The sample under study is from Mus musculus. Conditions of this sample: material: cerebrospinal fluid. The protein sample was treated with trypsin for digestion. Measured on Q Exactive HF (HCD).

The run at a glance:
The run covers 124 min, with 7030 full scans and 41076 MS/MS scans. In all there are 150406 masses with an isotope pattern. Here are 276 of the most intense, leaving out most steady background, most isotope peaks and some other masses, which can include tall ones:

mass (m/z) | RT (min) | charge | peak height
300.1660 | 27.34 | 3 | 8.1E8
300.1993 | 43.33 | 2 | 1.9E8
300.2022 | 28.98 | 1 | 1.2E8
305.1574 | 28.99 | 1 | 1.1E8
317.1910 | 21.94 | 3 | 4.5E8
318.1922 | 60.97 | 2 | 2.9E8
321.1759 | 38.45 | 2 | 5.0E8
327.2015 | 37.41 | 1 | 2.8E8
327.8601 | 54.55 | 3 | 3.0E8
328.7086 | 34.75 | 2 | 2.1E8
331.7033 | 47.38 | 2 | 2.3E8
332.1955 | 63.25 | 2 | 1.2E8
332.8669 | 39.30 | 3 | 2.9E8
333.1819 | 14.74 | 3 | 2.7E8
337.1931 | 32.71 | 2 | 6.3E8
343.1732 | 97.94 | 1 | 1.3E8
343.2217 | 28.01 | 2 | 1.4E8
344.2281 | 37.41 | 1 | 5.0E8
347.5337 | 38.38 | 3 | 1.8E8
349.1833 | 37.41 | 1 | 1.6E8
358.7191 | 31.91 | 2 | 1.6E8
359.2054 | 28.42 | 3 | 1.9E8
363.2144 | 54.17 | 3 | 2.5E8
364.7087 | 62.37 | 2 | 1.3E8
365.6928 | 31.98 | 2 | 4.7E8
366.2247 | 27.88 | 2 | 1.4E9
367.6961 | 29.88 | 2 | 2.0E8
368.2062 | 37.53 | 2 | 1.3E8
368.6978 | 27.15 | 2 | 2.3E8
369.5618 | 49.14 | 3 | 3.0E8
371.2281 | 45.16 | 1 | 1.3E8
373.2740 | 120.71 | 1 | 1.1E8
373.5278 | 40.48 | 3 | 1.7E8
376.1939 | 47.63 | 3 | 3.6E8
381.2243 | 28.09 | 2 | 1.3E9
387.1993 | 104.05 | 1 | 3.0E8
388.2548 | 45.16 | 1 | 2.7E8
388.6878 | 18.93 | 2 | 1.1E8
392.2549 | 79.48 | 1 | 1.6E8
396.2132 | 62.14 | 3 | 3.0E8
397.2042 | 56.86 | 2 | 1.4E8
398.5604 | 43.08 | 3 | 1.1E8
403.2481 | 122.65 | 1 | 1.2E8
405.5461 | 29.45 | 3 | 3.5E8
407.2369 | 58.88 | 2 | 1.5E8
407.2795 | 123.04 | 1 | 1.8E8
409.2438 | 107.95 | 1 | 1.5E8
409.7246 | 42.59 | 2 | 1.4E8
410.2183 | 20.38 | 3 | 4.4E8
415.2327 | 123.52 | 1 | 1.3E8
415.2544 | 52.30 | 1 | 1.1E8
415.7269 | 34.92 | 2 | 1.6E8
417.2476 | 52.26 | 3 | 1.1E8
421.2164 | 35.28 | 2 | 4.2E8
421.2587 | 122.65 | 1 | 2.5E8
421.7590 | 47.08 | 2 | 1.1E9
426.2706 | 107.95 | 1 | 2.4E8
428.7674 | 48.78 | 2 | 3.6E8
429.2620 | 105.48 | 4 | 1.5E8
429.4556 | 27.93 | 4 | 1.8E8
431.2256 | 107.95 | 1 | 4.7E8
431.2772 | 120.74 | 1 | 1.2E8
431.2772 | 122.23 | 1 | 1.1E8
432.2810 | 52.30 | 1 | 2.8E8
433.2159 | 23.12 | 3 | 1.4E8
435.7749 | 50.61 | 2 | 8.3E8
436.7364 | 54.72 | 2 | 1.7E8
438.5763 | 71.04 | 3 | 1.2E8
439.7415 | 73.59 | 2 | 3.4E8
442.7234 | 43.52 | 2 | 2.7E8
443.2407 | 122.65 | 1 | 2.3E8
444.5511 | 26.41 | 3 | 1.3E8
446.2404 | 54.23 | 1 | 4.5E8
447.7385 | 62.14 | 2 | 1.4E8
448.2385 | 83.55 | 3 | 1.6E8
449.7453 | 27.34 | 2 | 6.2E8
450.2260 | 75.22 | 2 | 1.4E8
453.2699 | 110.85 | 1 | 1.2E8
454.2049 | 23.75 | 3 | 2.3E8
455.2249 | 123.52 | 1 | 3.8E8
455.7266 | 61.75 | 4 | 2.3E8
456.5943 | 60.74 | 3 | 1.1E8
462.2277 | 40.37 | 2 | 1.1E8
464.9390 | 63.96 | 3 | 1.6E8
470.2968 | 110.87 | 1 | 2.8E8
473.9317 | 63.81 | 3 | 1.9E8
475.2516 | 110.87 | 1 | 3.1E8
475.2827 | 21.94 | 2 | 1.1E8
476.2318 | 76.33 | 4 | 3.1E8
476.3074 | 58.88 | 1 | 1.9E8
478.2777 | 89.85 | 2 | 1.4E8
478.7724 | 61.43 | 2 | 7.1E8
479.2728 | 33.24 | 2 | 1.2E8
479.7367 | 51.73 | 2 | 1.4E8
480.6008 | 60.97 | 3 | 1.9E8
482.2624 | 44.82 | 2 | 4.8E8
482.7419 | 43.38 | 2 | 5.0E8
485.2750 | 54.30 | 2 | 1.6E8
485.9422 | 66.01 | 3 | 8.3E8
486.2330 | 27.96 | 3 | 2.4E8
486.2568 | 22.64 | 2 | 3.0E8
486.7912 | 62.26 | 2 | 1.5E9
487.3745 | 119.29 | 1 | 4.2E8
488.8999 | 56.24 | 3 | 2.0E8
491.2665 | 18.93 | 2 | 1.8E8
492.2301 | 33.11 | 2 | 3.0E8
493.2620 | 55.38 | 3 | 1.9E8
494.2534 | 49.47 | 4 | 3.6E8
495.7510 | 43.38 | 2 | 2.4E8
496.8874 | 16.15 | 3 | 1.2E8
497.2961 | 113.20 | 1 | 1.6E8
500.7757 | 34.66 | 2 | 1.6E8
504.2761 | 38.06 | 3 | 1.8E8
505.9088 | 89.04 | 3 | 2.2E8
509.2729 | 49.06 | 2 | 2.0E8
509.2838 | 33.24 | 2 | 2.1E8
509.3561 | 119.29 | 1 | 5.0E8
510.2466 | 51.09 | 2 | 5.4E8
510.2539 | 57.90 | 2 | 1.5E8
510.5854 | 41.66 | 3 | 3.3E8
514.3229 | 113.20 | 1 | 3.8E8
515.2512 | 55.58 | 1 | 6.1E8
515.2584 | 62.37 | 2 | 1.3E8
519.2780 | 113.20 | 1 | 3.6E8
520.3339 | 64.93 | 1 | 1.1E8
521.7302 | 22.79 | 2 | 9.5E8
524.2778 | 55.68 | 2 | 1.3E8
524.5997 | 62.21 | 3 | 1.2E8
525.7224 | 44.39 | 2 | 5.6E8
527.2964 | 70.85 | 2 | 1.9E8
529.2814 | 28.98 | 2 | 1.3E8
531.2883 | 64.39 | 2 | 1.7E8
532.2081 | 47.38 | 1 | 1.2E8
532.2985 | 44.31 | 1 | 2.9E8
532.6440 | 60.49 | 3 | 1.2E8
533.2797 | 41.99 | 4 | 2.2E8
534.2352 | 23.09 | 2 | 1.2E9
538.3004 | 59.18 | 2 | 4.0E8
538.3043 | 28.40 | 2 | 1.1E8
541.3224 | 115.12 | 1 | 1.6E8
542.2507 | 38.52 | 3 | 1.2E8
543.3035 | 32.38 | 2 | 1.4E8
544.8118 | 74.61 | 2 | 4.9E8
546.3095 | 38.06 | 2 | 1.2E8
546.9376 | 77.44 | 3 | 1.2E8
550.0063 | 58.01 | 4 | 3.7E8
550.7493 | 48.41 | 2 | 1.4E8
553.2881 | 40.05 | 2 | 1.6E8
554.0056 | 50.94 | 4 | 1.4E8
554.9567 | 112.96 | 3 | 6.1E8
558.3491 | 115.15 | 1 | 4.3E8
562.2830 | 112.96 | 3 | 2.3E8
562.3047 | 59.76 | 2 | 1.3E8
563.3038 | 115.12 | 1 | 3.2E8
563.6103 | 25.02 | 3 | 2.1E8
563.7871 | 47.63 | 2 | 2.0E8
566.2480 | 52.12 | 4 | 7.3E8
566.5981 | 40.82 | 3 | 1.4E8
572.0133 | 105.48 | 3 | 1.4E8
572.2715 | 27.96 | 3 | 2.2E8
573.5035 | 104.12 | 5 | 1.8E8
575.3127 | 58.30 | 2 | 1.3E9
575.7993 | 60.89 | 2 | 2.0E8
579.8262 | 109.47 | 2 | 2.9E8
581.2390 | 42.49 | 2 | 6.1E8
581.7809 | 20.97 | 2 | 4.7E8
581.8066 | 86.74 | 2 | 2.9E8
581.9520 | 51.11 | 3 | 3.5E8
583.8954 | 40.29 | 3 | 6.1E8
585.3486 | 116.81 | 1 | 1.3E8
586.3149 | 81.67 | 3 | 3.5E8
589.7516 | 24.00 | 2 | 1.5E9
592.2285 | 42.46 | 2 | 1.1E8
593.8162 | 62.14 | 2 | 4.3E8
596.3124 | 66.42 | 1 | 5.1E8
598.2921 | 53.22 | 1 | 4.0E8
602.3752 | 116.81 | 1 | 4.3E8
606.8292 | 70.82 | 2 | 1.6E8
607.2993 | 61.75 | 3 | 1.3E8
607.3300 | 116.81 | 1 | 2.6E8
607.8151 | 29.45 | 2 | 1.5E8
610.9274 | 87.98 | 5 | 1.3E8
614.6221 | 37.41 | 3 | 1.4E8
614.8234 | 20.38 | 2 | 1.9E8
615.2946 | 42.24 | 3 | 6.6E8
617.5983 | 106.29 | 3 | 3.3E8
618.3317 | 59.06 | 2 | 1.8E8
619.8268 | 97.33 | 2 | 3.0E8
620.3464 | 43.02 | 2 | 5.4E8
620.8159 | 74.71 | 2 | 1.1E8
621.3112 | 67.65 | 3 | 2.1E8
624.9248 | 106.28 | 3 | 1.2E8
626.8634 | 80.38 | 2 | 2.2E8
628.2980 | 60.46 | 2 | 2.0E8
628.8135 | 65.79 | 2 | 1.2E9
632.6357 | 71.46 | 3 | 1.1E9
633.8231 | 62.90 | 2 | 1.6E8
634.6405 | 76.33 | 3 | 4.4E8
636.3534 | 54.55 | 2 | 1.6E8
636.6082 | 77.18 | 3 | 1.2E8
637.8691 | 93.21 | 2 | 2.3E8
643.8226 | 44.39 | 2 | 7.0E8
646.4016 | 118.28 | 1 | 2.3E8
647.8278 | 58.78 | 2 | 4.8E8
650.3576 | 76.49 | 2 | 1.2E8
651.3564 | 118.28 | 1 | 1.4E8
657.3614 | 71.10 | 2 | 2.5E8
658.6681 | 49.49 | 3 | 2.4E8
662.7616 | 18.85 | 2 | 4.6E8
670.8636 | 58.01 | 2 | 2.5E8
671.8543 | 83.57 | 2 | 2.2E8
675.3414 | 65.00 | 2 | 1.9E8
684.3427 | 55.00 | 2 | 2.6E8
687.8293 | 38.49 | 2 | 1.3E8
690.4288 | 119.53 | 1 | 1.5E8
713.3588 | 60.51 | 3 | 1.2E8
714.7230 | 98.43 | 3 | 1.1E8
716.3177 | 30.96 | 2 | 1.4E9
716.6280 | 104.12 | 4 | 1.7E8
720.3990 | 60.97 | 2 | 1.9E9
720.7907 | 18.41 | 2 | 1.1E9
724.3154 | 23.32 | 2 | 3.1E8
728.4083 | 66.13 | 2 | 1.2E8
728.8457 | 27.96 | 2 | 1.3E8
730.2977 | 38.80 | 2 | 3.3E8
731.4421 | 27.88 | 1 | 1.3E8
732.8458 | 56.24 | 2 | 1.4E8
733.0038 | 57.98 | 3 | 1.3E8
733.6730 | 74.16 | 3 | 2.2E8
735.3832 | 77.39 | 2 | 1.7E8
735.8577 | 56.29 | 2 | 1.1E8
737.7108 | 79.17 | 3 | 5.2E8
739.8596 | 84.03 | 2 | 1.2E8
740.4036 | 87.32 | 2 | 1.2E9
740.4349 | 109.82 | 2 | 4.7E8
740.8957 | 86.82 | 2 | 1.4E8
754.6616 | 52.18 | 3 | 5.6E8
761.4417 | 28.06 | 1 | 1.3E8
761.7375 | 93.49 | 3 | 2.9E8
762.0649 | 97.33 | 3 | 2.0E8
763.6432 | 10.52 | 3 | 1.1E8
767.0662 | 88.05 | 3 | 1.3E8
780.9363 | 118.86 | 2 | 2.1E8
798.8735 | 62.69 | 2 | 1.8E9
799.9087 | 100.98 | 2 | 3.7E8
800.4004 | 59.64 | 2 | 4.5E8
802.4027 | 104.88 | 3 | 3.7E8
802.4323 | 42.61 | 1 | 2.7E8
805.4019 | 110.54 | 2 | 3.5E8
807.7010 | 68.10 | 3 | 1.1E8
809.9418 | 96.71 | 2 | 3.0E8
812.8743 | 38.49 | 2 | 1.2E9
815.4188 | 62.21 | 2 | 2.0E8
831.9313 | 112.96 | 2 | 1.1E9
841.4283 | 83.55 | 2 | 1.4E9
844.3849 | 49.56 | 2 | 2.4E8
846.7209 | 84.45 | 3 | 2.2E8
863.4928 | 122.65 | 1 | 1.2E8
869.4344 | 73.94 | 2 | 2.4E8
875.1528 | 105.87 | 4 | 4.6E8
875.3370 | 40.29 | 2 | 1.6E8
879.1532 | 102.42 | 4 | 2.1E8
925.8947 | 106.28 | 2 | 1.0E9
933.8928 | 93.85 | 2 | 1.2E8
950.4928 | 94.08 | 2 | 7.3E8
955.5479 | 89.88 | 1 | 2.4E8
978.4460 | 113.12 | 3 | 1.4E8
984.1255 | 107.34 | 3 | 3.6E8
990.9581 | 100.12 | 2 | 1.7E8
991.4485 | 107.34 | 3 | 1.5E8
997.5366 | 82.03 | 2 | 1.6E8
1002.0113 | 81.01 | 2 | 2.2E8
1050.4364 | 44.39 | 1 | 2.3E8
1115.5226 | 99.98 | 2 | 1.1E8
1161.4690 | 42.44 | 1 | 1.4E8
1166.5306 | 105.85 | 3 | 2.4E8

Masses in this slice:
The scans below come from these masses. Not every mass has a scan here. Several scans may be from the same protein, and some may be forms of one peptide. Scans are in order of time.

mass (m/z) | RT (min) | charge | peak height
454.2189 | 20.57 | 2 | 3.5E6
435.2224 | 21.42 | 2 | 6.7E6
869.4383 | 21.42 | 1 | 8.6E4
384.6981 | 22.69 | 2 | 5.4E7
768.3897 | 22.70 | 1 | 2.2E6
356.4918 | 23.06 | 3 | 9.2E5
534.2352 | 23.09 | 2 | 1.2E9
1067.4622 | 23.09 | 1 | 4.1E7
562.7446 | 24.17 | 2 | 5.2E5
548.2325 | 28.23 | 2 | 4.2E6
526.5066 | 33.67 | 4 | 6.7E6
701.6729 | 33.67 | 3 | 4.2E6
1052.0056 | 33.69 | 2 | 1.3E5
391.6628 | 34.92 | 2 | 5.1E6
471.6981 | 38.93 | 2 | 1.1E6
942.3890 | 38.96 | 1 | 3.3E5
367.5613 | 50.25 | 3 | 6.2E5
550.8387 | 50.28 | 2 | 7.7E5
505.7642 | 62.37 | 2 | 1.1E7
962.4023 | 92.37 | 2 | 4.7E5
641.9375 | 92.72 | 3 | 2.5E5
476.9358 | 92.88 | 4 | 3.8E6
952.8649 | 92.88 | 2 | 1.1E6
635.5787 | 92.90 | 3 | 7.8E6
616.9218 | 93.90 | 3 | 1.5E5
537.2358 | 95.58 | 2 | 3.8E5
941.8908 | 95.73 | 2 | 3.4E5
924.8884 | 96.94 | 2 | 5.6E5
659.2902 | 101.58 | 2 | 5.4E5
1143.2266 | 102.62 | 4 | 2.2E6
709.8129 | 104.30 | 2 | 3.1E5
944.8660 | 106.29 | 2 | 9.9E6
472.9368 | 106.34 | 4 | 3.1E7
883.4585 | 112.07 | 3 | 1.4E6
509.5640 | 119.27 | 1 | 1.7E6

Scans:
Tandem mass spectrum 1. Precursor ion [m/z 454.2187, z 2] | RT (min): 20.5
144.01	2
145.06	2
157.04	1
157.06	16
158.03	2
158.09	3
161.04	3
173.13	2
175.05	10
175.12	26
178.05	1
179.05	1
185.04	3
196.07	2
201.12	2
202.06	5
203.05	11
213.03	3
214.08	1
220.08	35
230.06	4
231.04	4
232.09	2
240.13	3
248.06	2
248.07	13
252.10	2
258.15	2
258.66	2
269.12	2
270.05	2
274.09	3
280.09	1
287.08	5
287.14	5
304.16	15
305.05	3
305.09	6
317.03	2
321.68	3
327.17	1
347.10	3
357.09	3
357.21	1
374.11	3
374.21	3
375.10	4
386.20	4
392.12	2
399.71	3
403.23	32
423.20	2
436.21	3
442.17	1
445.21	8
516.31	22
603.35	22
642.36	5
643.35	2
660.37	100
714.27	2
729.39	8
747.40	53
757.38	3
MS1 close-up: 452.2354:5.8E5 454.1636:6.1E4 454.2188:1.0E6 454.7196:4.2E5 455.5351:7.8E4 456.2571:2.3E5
Identified fragments:
175.12: y1 +R
304.16: y2 +E
403.23: y3 +V
516.31: y4 +L
258.66: y4²⁺
603.35: y5 +S
660.37: y6 +G
747.40: y7 +S
248.07: b2 +C[Carbamidomethyl]S
305.09: b3 +G
392.12: b4 +S
158.09: y1-NH3
287.14: y2-NH3
386.20: y3-NH3
642.36: y6-H2O
321.68: y6-H2O²⁺
729.39: y7-H2O
230.06: b2-H2O
287.08: b3-H2O
374.11: b4-H2O
220.08: a2
445.21: parent-H2O²⁺
145.06: int SG
173.13: int SL-CO
201.12: int SL
214.08: int SGS-H2O
232.09: int SGS
240.13: int GSL-H2O
258.15: int GSL
357.21: int GSLV
ID: C[Carbamidomethyl]SGSLVER
Assignment confidence: 99%
Source protein: Albumin (Alb, P07724)

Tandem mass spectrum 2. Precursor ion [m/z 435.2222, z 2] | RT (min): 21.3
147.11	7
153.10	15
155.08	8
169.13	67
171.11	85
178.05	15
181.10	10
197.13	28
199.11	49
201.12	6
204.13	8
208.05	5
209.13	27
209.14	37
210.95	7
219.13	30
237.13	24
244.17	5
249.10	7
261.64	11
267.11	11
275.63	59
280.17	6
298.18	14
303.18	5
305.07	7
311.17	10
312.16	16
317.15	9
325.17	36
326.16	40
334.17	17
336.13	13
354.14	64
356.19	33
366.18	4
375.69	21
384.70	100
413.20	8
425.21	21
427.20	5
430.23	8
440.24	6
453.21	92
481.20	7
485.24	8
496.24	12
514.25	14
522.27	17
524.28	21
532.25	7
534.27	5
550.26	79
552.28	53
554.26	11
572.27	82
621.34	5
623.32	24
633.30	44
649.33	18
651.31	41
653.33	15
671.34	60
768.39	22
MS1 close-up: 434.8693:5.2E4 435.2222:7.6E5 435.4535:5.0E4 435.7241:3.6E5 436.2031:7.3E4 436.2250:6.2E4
Identified fragments:
219.13: y2 +VT
356.19: y3 +H
485.24: y4 +E
572.27: y5 +S
671.34: y6 +V
768.39: y7 +P
384.70: y7²⁺
199.11: b2 +TP
298.18: b3 +V
514.25: b5 +SE
651.31: b6 +H
326.16: b6²⁺
375.69: b7²⁺ +V
201.12: y2-H2O
554.26: y5-H2O
653.33: y6-H2O
181.10: b2-H2O
280.17: b3-H2O
496.24: b5-H2O
633.30: b6-H2O
317.15: b6-H2O²⁺
171.11: a2
623.32: a6
169.13: int PV-CO
197.13: int PV
209.14: int HV-CO
237.13: int HV
249.10: int EH-H2O
267.11: int EH
336.13: int SEH-H2O
354.14: int SEH
366.18: int EHV
413.20: int PVSE
453.21: int VSEH
550.26: int PVSEH
649.33: int PVSEHV
ID: TPVSEHVT
Assignment confidence: 99%
Source protein: Albumin (Alb, P07724)

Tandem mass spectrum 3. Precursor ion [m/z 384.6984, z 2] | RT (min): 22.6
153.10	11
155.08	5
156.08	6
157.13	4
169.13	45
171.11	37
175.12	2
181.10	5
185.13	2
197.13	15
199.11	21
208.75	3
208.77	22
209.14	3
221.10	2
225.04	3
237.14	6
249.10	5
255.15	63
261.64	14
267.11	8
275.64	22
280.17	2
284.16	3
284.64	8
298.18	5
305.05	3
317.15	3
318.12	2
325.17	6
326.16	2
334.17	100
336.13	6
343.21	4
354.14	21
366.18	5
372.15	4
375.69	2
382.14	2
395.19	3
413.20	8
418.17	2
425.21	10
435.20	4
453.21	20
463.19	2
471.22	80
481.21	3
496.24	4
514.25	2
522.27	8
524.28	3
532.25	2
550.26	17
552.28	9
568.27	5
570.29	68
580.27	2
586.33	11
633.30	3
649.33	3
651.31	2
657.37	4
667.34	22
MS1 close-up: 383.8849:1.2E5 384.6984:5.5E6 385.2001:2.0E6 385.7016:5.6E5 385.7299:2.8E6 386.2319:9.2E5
Compared with scan 2, this peptide measures about 101.05 Da lighter. Shared peaks include scan 2's b2, b3, b5, b6 and b6²⁺. Moved by the same mass, divided by the ion's charge: scan 2's y3 to 255.15 (y2 here), y5 to 471.22 (y4 here), y6 to 570.29 (y5 here), y7 to 667.34 (y6 here), y7²⁺ to 334.17 (y6²⁺ here).
Identified fragments:
255.15: y2 +HV
471.22: y4 +SE
570.29: y5 +V
667.34: y6 +P
334.17: y6²⁺
199.11: b2 +TP
298.18: b3 +V
514.25: b5 +SE
651.31: b6 +H
326.16: b6²⁺
237.14: y2-H2O
366.18: y3-H2O
453.21: y4-H2O
552.28: y5-H2O
649.33: y6-H2O
325.17: y6-H2O²⁺
181.10: b2-H2O
280.17: b3-H2O
496.24: b5-H2O
633.30: b6-H2O
317.15: b6-H2O²⁺
171.11: a2
375.69: parent-H2O²⁺
169.13: int PV-CO
197.13: int PV
249.10: int EH-H2O
267.11: int EH
284.16: int PVS
336.13: int SEH-H2O
354.14: int SEH
413.20: int PVSE
550.26: int PVSEH
ID: TPVSEHV
Assignment confidence: 98%
Source protein: Albumin (Alb, P07724)

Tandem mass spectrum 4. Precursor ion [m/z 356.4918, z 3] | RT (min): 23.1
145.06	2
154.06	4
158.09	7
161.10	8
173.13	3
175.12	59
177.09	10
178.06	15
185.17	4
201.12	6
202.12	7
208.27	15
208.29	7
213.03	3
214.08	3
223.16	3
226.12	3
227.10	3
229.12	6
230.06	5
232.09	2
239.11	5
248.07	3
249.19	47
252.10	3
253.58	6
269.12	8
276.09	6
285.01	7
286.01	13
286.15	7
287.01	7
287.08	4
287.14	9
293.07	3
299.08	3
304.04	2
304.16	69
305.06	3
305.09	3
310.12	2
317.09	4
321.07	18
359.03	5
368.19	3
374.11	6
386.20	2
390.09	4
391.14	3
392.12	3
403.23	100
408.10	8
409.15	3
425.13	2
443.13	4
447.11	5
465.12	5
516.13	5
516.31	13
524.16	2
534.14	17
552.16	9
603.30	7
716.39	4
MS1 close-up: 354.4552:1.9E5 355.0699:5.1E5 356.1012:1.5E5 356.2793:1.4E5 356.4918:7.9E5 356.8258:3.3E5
Against scan 1, the neutral mass is about 160.03 Da heavier. Shared peaks include that scan's y1, y2, y3 and y4. Shifted by that mass: scan 1's b2 to 408.10 (b3 here), b3 to 465.12 (b4 here), b4 to 552.16 (b5 here).
Identified fragments:
175.12: y1 +R
304.16: y2 +E
403.23: y3 +V
202.12: y3²⁺
516.31: y4 +L
321.07: b2 +C[Carbamidomethyl]C[Carbamidomethyl]
408.10: b3 +S
465.12: b4 +G
552.16: b5 +S
158.09: y1-NH3
286.15: y2-H2O
287.14: y2-NH3
386.20: y3-NH3
390.09: b3-H2O
447.11: b4-H2O
534.14: b5-H2O
293.07: a2
524.16: a5
145.06: int SG
173.13: int SL-CO
201.12: int SL
214.08: int SGS-H2O
229.12: int VE
230.06: int C[Carbamidomethyl]S-H2O
232.09: int SGS
248.07: int C[Carbamidomethyl]S
287.08: int C[Carbamidomethyl]SG-H2O
305.09: int C[Carbamidomethyl]SG
392.12: int C[Carbamidomethyl]SGS
ID: C[Carbamidomethyl]C[Carbamidomethyl]SGSLVER
Assignment confidence: 99%
Source protein: Albumin (Alb, P07724)

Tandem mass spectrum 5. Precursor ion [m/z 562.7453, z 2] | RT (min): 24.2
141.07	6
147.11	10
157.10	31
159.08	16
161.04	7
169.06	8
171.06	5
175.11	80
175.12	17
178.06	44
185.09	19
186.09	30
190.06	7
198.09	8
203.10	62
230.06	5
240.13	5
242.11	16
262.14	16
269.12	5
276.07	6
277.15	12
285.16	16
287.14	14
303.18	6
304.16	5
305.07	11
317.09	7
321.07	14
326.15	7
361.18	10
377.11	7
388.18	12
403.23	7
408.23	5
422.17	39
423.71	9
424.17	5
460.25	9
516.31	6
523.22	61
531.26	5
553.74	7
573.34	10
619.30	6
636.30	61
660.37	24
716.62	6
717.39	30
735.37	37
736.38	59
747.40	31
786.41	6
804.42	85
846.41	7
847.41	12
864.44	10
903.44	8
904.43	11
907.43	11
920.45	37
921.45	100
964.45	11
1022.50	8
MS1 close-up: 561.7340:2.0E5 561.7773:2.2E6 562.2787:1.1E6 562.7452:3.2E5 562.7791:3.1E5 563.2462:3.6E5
Compared with scan 4, this peptide measures about 57.02 Da heavier. The peaks in common include that scan's b2 and y1. Moved by the same mass: scan 4's y2 to 361.18, y3 to 460.25, y4 to 573.34.
Identified fragments:
175.12: y1 +R
361.18: y2 +E[Carbamidomethyl]
460.25: y3 +V
573.34: y4 +L
660.37: y5 +S
717.39: y6 +G
804.42: y7 +S
964.45: y8 +C[Carbamidomethyl]
321.07: b2 +C[Carbamidomethyl]C[Carbamidomethyl]
786.41: y7-H2O
553.74: parent-H2O²⁺
ID: C[Carbamidomethyl]C[Carbamidomethyl]SGSLVE[Carbamidomethyl]R
Assignment confidence: 55%
Close rivals: anything else (prob. 45%)
Source protein: Albumin (Alb, P07724), if the peptide is right

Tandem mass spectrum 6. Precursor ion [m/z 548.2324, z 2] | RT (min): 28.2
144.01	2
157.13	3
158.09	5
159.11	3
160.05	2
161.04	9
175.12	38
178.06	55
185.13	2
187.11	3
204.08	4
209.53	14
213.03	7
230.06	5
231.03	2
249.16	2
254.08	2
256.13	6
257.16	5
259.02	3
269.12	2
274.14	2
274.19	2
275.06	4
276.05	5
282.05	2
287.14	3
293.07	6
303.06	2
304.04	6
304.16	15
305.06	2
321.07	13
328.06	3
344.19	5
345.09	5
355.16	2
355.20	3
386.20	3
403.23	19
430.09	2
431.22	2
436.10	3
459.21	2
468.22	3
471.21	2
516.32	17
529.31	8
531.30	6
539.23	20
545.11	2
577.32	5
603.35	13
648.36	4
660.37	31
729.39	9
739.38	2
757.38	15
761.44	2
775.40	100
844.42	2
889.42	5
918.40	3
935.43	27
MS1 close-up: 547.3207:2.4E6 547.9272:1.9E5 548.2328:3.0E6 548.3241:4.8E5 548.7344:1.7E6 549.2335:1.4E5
Against scan 4, the neutral mass is about 28.00 Da heavier. The peaks in common include that scan's b2, y1, y2, y3 and y4. Shifted by that mass: that scan's b3 to 436.10.
Identified fragments:
175.12: y1 +R
304.16: y2 +E
403.23: y3 +V
516.32: y4 +L
603.35: y5 +S
660.37: y6 +G
775.40: y7 +S[Formyl]
935.43: y8 +C[Carbamidomethyl]
468.22: y8²⁺
321.07: b2 +C[Carbamidomethyl]C[Carbamidomethyl]
436.10: b3 +S[Formyl]
158.09: y1-NH3
287.14: y2-NH3
386.20: y3-NH3
757.38: y7-H2O
918.40: y8-NH3
459.21: y8-H2O²⁺
303.06: b2-H2O
293.07: a2
539.23: parent-H2O²⁺
ID: C[Carbamidomethyl]C[Carbamidomethyl]S[Formyl]GSLVER
Assignment confidence: 90%
Source protein: Albumin (Alb, P07724)

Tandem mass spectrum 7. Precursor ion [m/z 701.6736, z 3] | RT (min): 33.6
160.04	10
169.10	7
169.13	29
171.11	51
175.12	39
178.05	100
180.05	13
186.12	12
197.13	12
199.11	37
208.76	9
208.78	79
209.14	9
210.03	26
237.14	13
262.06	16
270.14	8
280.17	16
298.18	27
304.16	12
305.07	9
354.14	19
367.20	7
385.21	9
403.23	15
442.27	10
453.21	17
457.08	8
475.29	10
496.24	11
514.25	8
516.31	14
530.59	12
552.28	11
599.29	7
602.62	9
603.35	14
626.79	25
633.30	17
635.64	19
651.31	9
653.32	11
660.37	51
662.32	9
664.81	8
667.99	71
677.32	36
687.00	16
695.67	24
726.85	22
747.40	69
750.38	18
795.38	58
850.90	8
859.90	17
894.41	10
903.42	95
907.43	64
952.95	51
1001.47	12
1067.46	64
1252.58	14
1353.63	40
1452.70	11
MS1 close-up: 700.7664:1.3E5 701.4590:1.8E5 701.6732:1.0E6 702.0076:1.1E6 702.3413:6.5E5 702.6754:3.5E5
Relative to scan 4, the neutral mass is about 1035.55 Da heavier. Shared peaks include scan 4's y1, y2, y3 and y4.
Identified fragments:
175.12: y1 +R
304.16: y2 +E
403.23: y3 +V
516.31: y4 +L
603.35: y5 +S
660.37: y6 +G
747.40: y7 +S
907.43: y8 +C[Carbamidomethyl]
1067.46: y9 +C[Carbamidomethyl]
1252.58: y10 +K[Carbamidomethyl]
626.79: y10²⁺
1353.63: y11 +T
677.32: y11²⁺
1452.70: y12 +V
726.85: y12²⁺
795.38: y13²⁺ +H
859.90: y14²⁺ +E
903.42: y15²⁺ +S
602.62: y15³⁺
952.95: y16²⁺ +V
635.64: y16³⁺
1001.47: y17²⁺ +P
667.99: y17³⁺
199.11: b2 +TP
298.18: b3 +V
385.21: b4 +S
514.25: b5 +E
651.31: b6 +H
750.38: b7 +V
850.90: b15²⁺
894.41: y15-H2O²⁺
280.17: b3-H2O
367.20: b4-H2O
496.24: b5-H2O
633.30: b6-H2O
171.11: a2
695.67: parent-H2O³⁺
169.13: int PV-CO
197.13: int PV
209.14: int HV-CO
237.14: int HV
354.14: int SEH
453.21: int VSEH
ID: TPVSEHVTK[Carbamidomethyl]C[Carbamidomethyl]C[Carbamidomethyl]SGSLVER
Assignment confidence: 90%
Source protein: Albumin (Alb, P07724)

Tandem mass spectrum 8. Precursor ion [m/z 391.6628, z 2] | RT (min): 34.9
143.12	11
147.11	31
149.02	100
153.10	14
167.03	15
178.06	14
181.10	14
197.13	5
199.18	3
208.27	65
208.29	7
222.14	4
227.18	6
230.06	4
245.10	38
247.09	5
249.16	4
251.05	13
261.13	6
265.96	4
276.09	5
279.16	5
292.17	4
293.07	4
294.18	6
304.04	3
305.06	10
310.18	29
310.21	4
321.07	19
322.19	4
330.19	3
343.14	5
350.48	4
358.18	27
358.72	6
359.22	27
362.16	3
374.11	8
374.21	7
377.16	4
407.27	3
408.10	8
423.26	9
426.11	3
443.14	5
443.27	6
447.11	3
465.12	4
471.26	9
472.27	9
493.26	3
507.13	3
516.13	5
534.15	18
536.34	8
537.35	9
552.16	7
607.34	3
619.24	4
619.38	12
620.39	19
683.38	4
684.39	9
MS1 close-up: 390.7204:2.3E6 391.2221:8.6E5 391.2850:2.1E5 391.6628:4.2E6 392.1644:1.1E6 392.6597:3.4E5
Identified fragments:
321.07: b2 +C[Carbamidomethyl]C[Carbamidomethyl]
408.10: b3 +S
465.12: b4 +G
552.16: b5 +S
447.11: b4-H2O
534.15: b5-H2O
293.07: a2
ID: C[Carbamidomethyl]C[Carbamidomethyl]SGSLV
Assignment confidence: 35%
Close rivals: anything else (prob. 65%)
Source protein: Albumin (Alb, P07724), if the peptide is right

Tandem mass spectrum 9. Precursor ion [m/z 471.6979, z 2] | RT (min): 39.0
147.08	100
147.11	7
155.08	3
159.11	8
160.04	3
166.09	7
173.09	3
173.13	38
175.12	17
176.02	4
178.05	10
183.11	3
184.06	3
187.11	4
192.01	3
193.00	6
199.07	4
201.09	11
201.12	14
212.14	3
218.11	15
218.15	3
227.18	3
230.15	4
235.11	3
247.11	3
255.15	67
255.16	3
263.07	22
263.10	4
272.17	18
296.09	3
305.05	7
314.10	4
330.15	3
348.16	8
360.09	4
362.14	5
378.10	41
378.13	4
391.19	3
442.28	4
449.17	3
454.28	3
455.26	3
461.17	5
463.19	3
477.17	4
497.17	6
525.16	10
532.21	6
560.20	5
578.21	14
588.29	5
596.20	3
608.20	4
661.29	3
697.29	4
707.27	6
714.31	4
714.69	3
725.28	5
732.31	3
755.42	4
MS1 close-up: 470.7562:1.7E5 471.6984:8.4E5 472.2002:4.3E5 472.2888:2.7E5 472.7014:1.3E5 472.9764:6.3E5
Identified fragments:
147.08: y1 +Q
218.11: y2 +A
201.12: b2 +TV
348.16: b3 +M[Oxidation]
463.19: b4 +D
578.21: b5 +D
725.28: b6 +F
201.09: y2-NH3
183.11: b2-H2O
330.15: b3-H2O
560.20: b5-H2O
661.29: b6-CH4SO
707.27: b6-H2O
173.13: a2
697.29: a6
362.14: int VM[Oxidation]D
378.10: int M[Oxidation]DD
449.17: int DDFA
477.17: int VM[Oxidation]DD
525.16: int M[Oxidation]DDF
ID: TVM[Oxidation]DDFAQ
Assignment confidence: 99%
Source protein: Albumin (Alb, P07724)

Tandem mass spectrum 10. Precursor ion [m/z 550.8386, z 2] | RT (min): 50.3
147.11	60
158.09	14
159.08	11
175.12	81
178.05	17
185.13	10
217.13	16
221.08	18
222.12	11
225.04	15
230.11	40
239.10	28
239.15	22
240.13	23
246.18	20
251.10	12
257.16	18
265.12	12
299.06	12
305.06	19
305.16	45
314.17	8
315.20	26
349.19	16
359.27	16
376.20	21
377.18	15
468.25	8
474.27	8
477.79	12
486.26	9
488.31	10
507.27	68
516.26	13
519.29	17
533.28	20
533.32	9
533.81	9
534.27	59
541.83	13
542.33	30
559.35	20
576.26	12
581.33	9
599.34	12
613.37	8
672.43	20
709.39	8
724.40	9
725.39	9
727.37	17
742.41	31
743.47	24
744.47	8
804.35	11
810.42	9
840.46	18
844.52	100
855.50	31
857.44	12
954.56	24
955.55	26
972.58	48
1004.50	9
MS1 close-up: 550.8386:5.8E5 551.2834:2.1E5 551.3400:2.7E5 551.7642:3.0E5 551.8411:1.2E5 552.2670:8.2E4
Identified fragments:
147.11: y1 +K
246.18: y2 +V
359.27: y3 +L
488.31: y4 +E
559.35: y5 +A
672.43: y6 +L
743.47: y7 +A
844.52: y8 +T
972.58: y9 +Q
257.16: b2 +KQ
542.33: b5 +TAL
613.37: b6 +A
742.41: b7 +E
855.50: b8 +L
954.56: b9 +V
477.79: b9²⁺
955.55: y9-NH3
239.15: b2-H2O
240.13: b2-NH3
724.40: b7-H2O
541.83: parent-H2O²⁺
185.13: int AL
230.11: int QT
314.17: int LAE
ID: KQTALAELVK
Assignment confidence: 99%
Source protein: Albumin (Alb, P07724)

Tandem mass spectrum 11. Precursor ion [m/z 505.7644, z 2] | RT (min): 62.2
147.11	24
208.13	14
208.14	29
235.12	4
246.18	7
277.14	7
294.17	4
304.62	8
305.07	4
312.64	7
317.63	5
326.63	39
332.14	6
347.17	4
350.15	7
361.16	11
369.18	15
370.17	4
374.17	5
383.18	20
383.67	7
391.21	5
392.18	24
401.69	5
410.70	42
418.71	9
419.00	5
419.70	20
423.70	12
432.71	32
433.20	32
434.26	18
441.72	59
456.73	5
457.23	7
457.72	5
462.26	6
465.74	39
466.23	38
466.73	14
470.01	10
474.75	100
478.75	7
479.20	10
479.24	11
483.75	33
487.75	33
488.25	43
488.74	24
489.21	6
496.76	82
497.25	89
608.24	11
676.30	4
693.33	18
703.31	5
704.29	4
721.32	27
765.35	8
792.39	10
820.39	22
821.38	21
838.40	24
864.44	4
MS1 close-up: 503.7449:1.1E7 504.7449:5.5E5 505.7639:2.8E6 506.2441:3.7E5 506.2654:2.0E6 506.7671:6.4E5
Identified fragments: none
ID: none found

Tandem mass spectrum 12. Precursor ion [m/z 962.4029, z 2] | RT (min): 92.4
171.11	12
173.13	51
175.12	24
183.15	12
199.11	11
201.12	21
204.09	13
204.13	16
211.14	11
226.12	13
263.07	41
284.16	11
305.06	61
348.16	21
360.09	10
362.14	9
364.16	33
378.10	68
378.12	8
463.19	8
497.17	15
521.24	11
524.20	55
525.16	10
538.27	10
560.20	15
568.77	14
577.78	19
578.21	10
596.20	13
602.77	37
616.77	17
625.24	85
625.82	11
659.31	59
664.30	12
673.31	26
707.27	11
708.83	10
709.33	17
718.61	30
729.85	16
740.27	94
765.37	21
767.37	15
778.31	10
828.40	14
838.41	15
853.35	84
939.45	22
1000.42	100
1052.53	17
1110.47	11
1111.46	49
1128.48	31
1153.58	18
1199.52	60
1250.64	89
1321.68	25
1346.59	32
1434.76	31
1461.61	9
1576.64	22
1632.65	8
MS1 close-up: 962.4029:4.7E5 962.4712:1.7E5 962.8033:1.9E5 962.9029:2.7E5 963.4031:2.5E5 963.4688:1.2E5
Identified fragments: none
ID: no confident match

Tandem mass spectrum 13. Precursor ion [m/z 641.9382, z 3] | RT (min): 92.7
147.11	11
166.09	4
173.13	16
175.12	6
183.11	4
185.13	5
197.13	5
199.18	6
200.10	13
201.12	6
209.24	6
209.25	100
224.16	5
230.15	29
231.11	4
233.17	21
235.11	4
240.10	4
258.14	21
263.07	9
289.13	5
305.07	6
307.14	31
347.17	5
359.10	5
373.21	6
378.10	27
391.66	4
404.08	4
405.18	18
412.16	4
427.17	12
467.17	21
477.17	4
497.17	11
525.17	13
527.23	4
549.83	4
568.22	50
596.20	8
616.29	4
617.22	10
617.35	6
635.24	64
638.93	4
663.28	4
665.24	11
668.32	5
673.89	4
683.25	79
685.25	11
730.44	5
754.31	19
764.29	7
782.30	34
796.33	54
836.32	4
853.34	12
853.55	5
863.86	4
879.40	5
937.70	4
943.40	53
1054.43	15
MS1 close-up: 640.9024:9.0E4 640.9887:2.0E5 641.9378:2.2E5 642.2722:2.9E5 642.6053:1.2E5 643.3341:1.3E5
Identified fragments:
147.11: y1 +K
307.14: y2 +C[Carbamidomethyl]
467.17: y3 +C[Carbamidomethyl]
568.22: y4 +T
683.25: y5 +D
796.33: y6 +L
943.40: y7 +F
258.14: b2 +[Carbamidomethyl]-TV
405.18: b3 +M[Oxidation]
635.24: b5 +DD
782.30: b6 +F
853.34: b7 +A
289.13: y2-H2O
665.24: y5-H2O
1054.43: y8-NH3
527.23: y8-H2O²⁺
617.22: b5-H2O
764.29: b6-H2O
230.15: a2
754.31: a6
200.10: int AQ
263.07: int M[Oxidation]D
347.17: int FAQ
378.10: int M[Oxidation]DD
477.17: int VM[Oxidation]DD
525.17: int M[Oxidation]DDF
ID: [Carbamidomethyl]-TVM[Oxidation]DDFAQFLDTC[Carbamidomethyl]C[Carbamidomethyl]K
Assignment confidence: 75%
Close rivals: anything else (prob. 25%)
Source protein: Albumin (Alb, P07724), if the peptide is right

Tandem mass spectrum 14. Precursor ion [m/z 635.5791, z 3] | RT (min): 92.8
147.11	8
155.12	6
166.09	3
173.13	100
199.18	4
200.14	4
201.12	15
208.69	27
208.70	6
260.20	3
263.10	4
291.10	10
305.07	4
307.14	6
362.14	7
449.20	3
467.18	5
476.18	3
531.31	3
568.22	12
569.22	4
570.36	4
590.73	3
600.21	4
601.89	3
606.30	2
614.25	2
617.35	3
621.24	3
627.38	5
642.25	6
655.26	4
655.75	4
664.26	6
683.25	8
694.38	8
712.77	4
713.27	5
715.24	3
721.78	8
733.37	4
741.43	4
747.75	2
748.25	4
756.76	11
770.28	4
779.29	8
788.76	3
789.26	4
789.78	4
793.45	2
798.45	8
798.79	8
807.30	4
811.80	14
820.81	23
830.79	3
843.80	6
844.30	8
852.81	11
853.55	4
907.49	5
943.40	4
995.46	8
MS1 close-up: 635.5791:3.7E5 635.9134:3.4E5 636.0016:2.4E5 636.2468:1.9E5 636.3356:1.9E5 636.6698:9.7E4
Identified fragments: none
ID: no peptide assigned

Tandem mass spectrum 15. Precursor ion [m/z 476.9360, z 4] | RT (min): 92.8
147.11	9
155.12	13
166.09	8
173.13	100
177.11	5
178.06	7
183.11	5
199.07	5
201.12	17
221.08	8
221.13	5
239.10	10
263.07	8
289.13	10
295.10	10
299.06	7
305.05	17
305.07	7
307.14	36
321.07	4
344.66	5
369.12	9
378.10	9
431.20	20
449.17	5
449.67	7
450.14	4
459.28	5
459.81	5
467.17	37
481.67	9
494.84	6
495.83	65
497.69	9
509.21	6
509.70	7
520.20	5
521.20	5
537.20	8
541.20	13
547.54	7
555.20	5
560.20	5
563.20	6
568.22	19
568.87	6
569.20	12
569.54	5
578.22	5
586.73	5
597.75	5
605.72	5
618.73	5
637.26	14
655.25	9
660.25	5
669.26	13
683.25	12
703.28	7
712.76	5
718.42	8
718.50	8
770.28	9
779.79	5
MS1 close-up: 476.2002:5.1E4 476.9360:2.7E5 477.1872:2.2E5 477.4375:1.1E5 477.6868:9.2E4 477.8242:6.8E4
Identified fragments:
147.11: y1 +K
307.14: y2 +C[Carbamidomethyl]
467.17: y3 +C[Carbamidomethyl]
568.22: y4 +T
555.20: y8²⁺
201.12: b2 +TV
578.22: b5 +M[Oxidation]DD
289.13: y2-H2O
449.17: y3-H2O
450.14: y3-NH3
655.25: y10-H2O²⁺
712.76: y11-H2O²⁺
770.28: y12-H2O²⁺
183.11: b2-H2O
560.20: b5-H2O
173.13: a2
378.10: int M[Oxidation]DD
ID: TVM[Oxidation]DDFAQFLDTC[Carbamidomethyl]C[Carbamidomethyl]K and a calcium ion in place of two protons (+37.947 Da), position not fixed by the fragments
Assignment confidence: 90%
Source protein: Albumin (Alb, P07724)

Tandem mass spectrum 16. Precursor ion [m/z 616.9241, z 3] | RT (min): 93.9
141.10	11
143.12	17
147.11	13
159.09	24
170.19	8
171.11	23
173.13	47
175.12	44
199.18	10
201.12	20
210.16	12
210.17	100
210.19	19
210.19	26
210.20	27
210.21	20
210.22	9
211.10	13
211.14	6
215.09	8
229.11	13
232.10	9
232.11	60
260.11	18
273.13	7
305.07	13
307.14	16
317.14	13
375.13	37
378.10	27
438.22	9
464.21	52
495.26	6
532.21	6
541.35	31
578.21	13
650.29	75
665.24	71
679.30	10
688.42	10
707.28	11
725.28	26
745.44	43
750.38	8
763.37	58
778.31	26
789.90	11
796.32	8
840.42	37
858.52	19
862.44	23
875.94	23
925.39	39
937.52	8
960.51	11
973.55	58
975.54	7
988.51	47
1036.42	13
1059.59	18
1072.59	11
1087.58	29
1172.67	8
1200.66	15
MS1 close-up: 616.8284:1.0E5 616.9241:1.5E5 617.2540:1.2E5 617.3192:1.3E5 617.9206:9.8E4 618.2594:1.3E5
Relative to scan 15, this peptide measures about 55.96 Da lighter. Recurring here: scan 15's b2, b5, y1 and y2.
Identified fragments:
147.11: y1 +K
307.14: y2 +C[Carbamidomethyl]
665.24: y5 +D[Dehydrated]TC[Carbamidomethyl]
925.39: y7 +FL
201.12: b2 +TV
578.21: b5 +M[Oxidation]DD
725.28: b6 +F
796.32: b7 +A
1036.42: y8-NH3
707.28: b6-H2O
173.13: a2
378.10: int M[Oxidation]DD
ID: TVM[Oxidation]DDFAQFLD[Dehydrated]TC[Carbamidomethyl]C[Carbamidomethyl]K
Assignment confidence: 55%
Close rivals: TVM[Oxidation]DDFAQFLDT[Dehydrated]C[Carbamidomethyl]C[Carbamidomethyl]K (prob. 35%)
Source protein: Albumin (Alb, P07724)

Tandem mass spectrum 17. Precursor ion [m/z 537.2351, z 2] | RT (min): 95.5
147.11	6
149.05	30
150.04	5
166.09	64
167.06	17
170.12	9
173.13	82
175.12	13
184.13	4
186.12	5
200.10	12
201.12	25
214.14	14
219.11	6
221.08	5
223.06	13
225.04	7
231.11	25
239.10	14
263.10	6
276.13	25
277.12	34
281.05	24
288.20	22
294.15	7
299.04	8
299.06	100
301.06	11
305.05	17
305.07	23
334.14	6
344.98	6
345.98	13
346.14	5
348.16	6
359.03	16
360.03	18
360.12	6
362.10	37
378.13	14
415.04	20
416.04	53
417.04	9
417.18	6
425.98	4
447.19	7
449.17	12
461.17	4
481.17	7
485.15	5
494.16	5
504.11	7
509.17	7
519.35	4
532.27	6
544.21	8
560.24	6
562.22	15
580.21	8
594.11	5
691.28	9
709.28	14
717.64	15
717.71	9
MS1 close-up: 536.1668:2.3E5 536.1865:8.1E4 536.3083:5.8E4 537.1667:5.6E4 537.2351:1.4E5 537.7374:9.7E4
Identified fragments:
166.09: y1 +F
294.15: y2 +Q
201.12: b2 +TV
447.19: b4 +MD
562.22: b5 +D
709.28: b6 +F
276.13: y2-H2O
277.12: y2-NH3
348.16: y3-NH3
544.21: b5-H2O
691.28: b6-H2O
173.13: a2
334.14: int DFA
346.14: int VMD
362.10: int MDD
378.13: int DDF
449.17: int DDFA
461.17: int VMDD
509.17: int MDDF
ID: TVMDDFAQF
Assignment confidence: 99%
Source protein: Albumin (Alb, P07724)

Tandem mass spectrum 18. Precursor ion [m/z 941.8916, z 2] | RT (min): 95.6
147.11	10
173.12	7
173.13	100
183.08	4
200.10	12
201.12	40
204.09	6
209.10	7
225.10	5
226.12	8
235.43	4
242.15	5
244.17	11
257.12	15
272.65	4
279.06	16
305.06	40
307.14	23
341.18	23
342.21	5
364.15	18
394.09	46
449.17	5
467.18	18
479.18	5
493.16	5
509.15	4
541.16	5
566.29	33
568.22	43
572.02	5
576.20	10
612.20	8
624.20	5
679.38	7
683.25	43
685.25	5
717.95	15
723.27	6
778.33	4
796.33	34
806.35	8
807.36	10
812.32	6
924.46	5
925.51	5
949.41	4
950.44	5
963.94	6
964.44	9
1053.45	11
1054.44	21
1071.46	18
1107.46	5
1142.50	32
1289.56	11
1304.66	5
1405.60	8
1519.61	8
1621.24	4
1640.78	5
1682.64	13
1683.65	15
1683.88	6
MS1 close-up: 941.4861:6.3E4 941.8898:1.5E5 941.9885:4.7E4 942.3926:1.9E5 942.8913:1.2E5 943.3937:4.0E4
Relative to scan 15, the neutral mass is about 21.95 Da lighter. Recurring here: that scan's b2, y1, y2, y3 and y4.
Identified fragments:
147.11: y1 +K
307.14: y2 +C[Carbamidomethyl]
467.18: y3 +C[Carbamidomethyl]
568.22: y4 +T
683.25: y5 +D
796.33: y6 +L
1071.46: y8 +QF
1142.50: y9 +A
1289.56: y10 +F
1519.61: y12 +DD
1682.64: y13 +M[Dioxidation]
201.12: b2 +TV
364.15: b3 +M[Dioxidation]
479.18: b4 +D
812.32: b7 +DFA
449.17: y3-H2O
778.33: y6-H2O
1053.45: y8-H2O
1054.44: y8-NH3
576.20: b5-H2O
723.27: b6-H2O
173.13: a2
200.10: int AQ
279.06: int M[Dioxidation]D
394.09: int M[Dioxidation]DD
493.16: int VM[Dioxidation]DD
541.16: int M[Dioxidation]DDF
1683.65: y13 isotope
ID: TVM[Dioxidation]DDFAQFLDTC[Carbamidomethyl]C[Carbamidomethyl]K
Assignment confidence: 90%
Source protein: Albumin (Alb, P07724)

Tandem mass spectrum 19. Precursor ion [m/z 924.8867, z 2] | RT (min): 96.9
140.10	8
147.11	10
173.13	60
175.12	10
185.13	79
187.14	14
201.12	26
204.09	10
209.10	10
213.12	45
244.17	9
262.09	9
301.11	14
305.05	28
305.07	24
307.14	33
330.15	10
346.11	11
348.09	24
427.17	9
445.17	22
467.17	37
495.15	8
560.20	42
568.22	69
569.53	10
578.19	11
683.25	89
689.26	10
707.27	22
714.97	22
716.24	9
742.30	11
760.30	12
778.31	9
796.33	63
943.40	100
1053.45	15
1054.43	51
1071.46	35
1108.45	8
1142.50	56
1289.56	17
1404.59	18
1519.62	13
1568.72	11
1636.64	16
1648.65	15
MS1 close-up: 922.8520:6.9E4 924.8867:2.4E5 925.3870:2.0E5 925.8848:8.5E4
Relative to scan 15, the neutral mass is about 55.96 Da lighter. Shared peaks include that scan's b2, y1, y2, y3 and y4.
Identified fragments:
147.11: y1 +K
307.14: y2 +C[Carbamidomethyl]
467.17: y3 +C[Carbamidomethyl]
568.22: y4 +T
683.25: y5 +D
796.33: y6 +L
943.40: y7 +F
1071.46: y8 +Q
1142.50: y9 +A
1289.56: y10 +F
1404.59: y11 +D
1648.65: y13 +M[Oxidation]D[Dehydrated]
201.12: b2 +TV
445.17: b4 +M[Oxidation]D[Dehydrated]
560.20: b5 +D
707.27: b6 +F
778.31: b7 +A
1054.43: y8-NH3
742.30: y12-H2O²⁺
330.15: b3-H2O
427.17: b4-H2O
689.26: b6-H2O
760.30: b7-H2O
173.13: a2
262.09: int TC[Carbamidomethyl]
ID: TVM[Oxidation]D[Dehydrated]DFAQFLDTC[Carbamidomethyl]C[Carbamidomethyl]K
Assignment confidence: 80%
Close rivals: T[Dehydrated]VM[Oxidation]DDFAQFLDTC[Carbamidomethyl]C[Carbamidomethyl]K (prob. 10%)
Source protein: Albumin (Alb, P07724)

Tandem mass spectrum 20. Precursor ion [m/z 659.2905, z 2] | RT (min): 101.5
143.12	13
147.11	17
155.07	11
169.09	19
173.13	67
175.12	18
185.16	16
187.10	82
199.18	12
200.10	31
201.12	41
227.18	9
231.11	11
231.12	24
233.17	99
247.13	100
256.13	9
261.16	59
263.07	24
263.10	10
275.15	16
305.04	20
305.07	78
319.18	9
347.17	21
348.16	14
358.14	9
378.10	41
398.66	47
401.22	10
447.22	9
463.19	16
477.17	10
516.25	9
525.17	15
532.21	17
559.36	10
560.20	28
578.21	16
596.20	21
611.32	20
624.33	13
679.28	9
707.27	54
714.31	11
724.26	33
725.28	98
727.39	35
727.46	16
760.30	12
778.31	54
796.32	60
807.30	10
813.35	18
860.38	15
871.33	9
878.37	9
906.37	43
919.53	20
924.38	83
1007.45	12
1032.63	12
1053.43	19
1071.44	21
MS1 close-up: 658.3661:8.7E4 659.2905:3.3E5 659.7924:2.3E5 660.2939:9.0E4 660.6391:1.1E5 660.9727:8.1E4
Against scan 9, this peptide measures about 375.19 Da heavier. Shared peaks include scan 9's b2, b3, b4, b5 and b6.
Identified fragments:
247.13: y2 +LD
201.12: b2 +TV
348.16: b3 +M[Oxidation]
463.19: b4 +D
578.21: b5 +D
725.28: b6 +F
796.32: b7 +A
924.38: b8 +Q
1071.44: b9 +F
560.20: b5-H2O
707.27: b6-H2O
778.31: b7-H2O
860.38: b8-CH4SO
906.37: b8-H2O
1007.45: b9-CH4SO
1053.43: b9-H2O
173.13: a2
200.10: int AQ
233.17: int FL-CO
261.16: int FL
263.07: int M[Oxidation]D
263.10: int DF
347.17: int FAQ
378.10: int M[Oxidation]DD
477.17: int VM[Oxidation]DD
525.17: int M[Oxidation]DDF
ID: TVM[Oxidation]DDFAQFLD
Assignment confidence: 99%
Source protein: Albumin (Alb, P07724)

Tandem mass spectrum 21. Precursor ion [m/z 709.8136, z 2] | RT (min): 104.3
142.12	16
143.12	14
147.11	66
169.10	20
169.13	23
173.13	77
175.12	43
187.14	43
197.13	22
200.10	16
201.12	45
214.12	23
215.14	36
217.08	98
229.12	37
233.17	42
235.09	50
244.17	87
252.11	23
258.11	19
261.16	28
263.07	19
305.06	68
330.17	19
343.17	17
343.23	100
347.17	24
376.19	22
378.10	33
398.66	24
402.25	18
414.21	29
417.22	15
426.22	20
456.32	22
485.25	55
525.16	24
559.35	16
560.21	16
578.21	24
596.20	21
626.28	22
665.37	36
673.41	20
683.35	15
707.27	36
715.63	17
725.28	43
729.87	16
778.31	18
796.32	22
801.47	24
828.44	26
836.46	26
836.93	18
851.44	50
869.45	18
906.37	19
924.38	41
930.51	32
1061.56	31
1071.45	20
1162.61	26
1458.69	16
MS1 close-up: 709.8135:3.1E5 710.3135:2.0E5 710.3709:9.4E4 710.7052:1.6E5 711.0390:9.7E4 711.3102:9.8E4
Relative to scan 20, this peptide measures about 101.05 Da heavier. The peaks in common include that scan's b2, b5, b6, b7, b8 and b9.
Identified fragments:
235.09: y2 +DT
201.12: b2 +TV
578.21: b5 +M[Oxidation]DD
725.28: b6 +F
796.32: b7 +A
924.38: b8 +Q
1071.45: b9 +F
217.08: y2-H2O
330.17: y3-H2O
560.21: b5-H2O
707.27: b6-H2O
778.31: b7-H2O
906.37: b8-H2O
173.13: a2
347.17: int FAQ
376.19: int FLD
378.10: int M[Oxidation]DD
525.16: int M[Oxidation]DDF
ID: TVM[Oxidation]DDFAQFLDT
Assignment confidence: 99%
Source protein: Albumin (Alb, P07724)

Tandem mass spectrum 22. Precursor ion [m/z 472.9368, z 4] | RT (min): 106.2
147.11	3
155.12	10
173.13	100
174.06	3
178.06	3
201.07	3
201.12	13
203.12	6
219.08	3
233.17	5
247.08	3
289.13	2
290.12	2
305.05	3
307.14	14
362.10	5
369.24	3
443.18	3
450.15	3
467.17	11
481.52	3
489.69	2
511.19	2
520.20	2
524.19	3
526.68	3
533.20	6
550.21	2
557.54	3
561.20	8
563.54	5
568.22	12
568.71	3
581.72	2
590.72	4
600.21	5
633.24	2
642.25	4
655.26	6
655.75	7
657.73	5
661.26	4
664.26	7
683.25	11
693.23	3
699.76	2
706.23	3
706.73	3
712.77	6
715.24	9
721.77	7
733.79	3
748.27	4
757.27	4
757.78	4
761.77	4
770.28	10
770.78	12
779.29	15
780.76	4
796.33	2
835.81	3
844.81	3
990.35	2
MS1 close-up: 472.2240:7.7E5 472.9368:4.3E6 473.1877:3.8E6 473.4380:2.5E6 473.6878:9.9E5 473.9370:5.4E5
Identified fragments: none
ID: no reliable match

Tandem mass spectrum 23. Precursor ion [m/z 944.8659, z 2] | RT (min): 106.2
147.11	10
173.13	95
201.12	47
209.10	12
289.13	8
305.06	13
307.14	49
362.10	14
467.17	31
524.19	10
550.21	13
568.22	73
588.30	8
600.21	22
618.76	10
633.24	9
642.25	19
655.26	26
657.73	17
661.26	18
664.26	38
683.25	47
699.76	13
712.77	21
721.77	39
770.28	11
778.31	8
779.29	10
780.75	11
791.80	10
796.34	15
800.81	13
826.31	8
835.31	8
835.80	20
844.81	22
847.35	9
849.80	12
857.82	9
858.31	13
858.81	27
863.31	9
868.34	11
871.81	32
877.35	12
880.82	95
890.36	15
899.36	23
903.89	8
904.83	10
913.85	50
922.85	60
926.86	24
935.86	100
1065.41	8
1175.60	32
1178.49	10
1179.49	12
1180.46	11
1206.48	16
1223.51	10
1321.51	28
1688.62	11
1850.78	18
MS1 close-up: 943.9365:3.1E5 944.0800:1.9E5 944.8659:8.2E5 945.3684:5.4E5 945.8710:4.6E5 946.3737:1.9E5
Identified fragments: none
ID: unassigned

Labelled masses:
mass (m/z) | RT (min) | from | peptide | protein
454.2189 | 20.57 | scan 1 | C[Carbamidomethyl]SGSLVER | Alb
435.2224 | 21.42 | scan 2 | TPVSEHVT | Alb
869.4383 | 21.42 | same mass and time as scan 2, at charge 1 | TPVSEHVT | Alb
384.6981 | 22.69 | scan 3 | TPVSEHV | Alb
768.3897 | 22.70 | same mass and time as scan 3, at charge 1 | TPVSEHV | Alb
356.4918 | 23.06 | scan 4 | C[Carbamidomethyl]C[Carbamidomethyl]SGSLVER | Alb
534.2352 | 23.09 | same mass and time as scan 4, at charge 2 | C[Carbamidomethyl]C[Carbamidomethyl]SGSLVER | Alb
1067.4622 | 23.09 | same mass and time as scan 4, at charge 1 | C[Carbamidomethyl]C[Carbamidomethyl]SGSLVER | Alb
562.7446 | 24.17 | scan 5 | C[Carbamidomethyl]C[Carbamidomethyl]SGSLVE[Carbamidomethyl]R (uncertain) | Alb, if the peptide is right
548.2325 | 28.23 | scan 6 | C[Carbamidomethyl]C[Carbamidomethyl]S[Formyl]GSLVER | Alb
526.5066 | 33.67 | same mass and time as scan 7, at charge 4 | TPVSEHVTK[Carbamidomethyl]C[Carbamidomethyl]C[Carbamidomethyl]SGSLVER | Alb
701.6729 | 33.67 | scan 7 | TPVSEHVTK[Carbamidomethyl]C[Carbamidomethyl]C[Carbamidomethyl]SGSLVER | Alb
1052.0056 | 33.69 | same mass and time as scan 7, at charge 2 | TPVSEHVTK[Carbamidomethyl]C[Carbamidomethyl]C[Carbamidomethyl]SGSLVER | Alb
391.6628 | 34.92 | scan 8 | C[Carbamidomethyl]C[Carbamidomethyl]SGSLV (only a guess) | Alb, if the peptide is right
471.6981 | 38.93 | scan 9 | TVM[Oxidation]DDFAQ | Alb
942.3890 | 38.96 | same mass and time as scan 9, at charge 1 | TVM[Oxidation]DDFAQ | Alb
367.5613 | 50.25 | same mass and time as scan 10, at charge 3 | KQTALAELVK | Alb
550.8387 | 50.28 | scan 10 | KQTALAELVK | Alb
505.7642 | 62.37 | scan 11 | unknown | -
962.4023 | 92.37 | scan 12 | unknown | -
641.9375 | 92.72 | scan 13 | [Carbamidomethyl]-TVM[Oxidation]DDFAQFLDTC[Carbamidomethyl]C[Carbamidomethyl]K (uncertain) | Alb, if the peptide is right
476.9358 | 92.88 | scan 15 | TVM[Oxidation]DDFAQFLDTC[Carbamidomethyl]C[Carbamidomethyl]K + a calcium ion in place of two protons (+37.947 Da) (site open) | Alb
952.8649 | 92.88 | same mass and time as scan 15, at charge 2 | TVM[Oxidation]DDFAQFLDTC[Carbamidomethyl]C[Carbamidomethyl]K with a calcium ion in place of two protons (+37.947 Da) (unlocalised) | Alb
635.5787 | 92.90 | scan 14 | unknown | -
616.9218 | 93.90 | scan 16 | TVM[Oxidation]DDFAQFLD[Dehydrated]TC[Carbamidomethyl]C[Carbamidomethyl]K (site uncertain) | Alb
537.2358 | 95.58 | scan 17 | TVMDDFAQF | Alb
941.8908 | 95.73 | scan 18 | TVM[Dioxidation]DDFAQFLDTC[Carbamidomethyl]C[Carbamidomethyl]K | Alb
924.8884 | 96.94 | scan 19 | TVM[Oxidation]D[Dehydrated]DFAQFLDTC[Carbamidomethyl]C[Carbamidomethyl]K (site uncertain) | Alb
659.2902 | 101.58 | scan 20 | TVM[Oxidation]DDFAQFLD | Alb
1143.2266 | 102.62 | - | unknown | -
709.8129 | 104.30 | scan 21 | TVM[Oxidation]DDFAQFLDT | Alb
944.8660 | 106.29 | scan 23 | unknown | -
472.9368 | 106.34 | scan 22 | unknown | -
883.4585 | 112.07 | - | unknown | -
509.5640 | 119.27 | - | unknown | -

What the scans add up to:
- Scans 1, 2, 3, 4, 6, 7, 9, 10, 15, 16, 17, 18, 19, 20 and 21: 11 peptides of Albumin (Alb, P07724). These scans cover residues 491-508, 549-558 and 570-584 of its 608 residues. Scans 5, 8 and 13 may belong here too.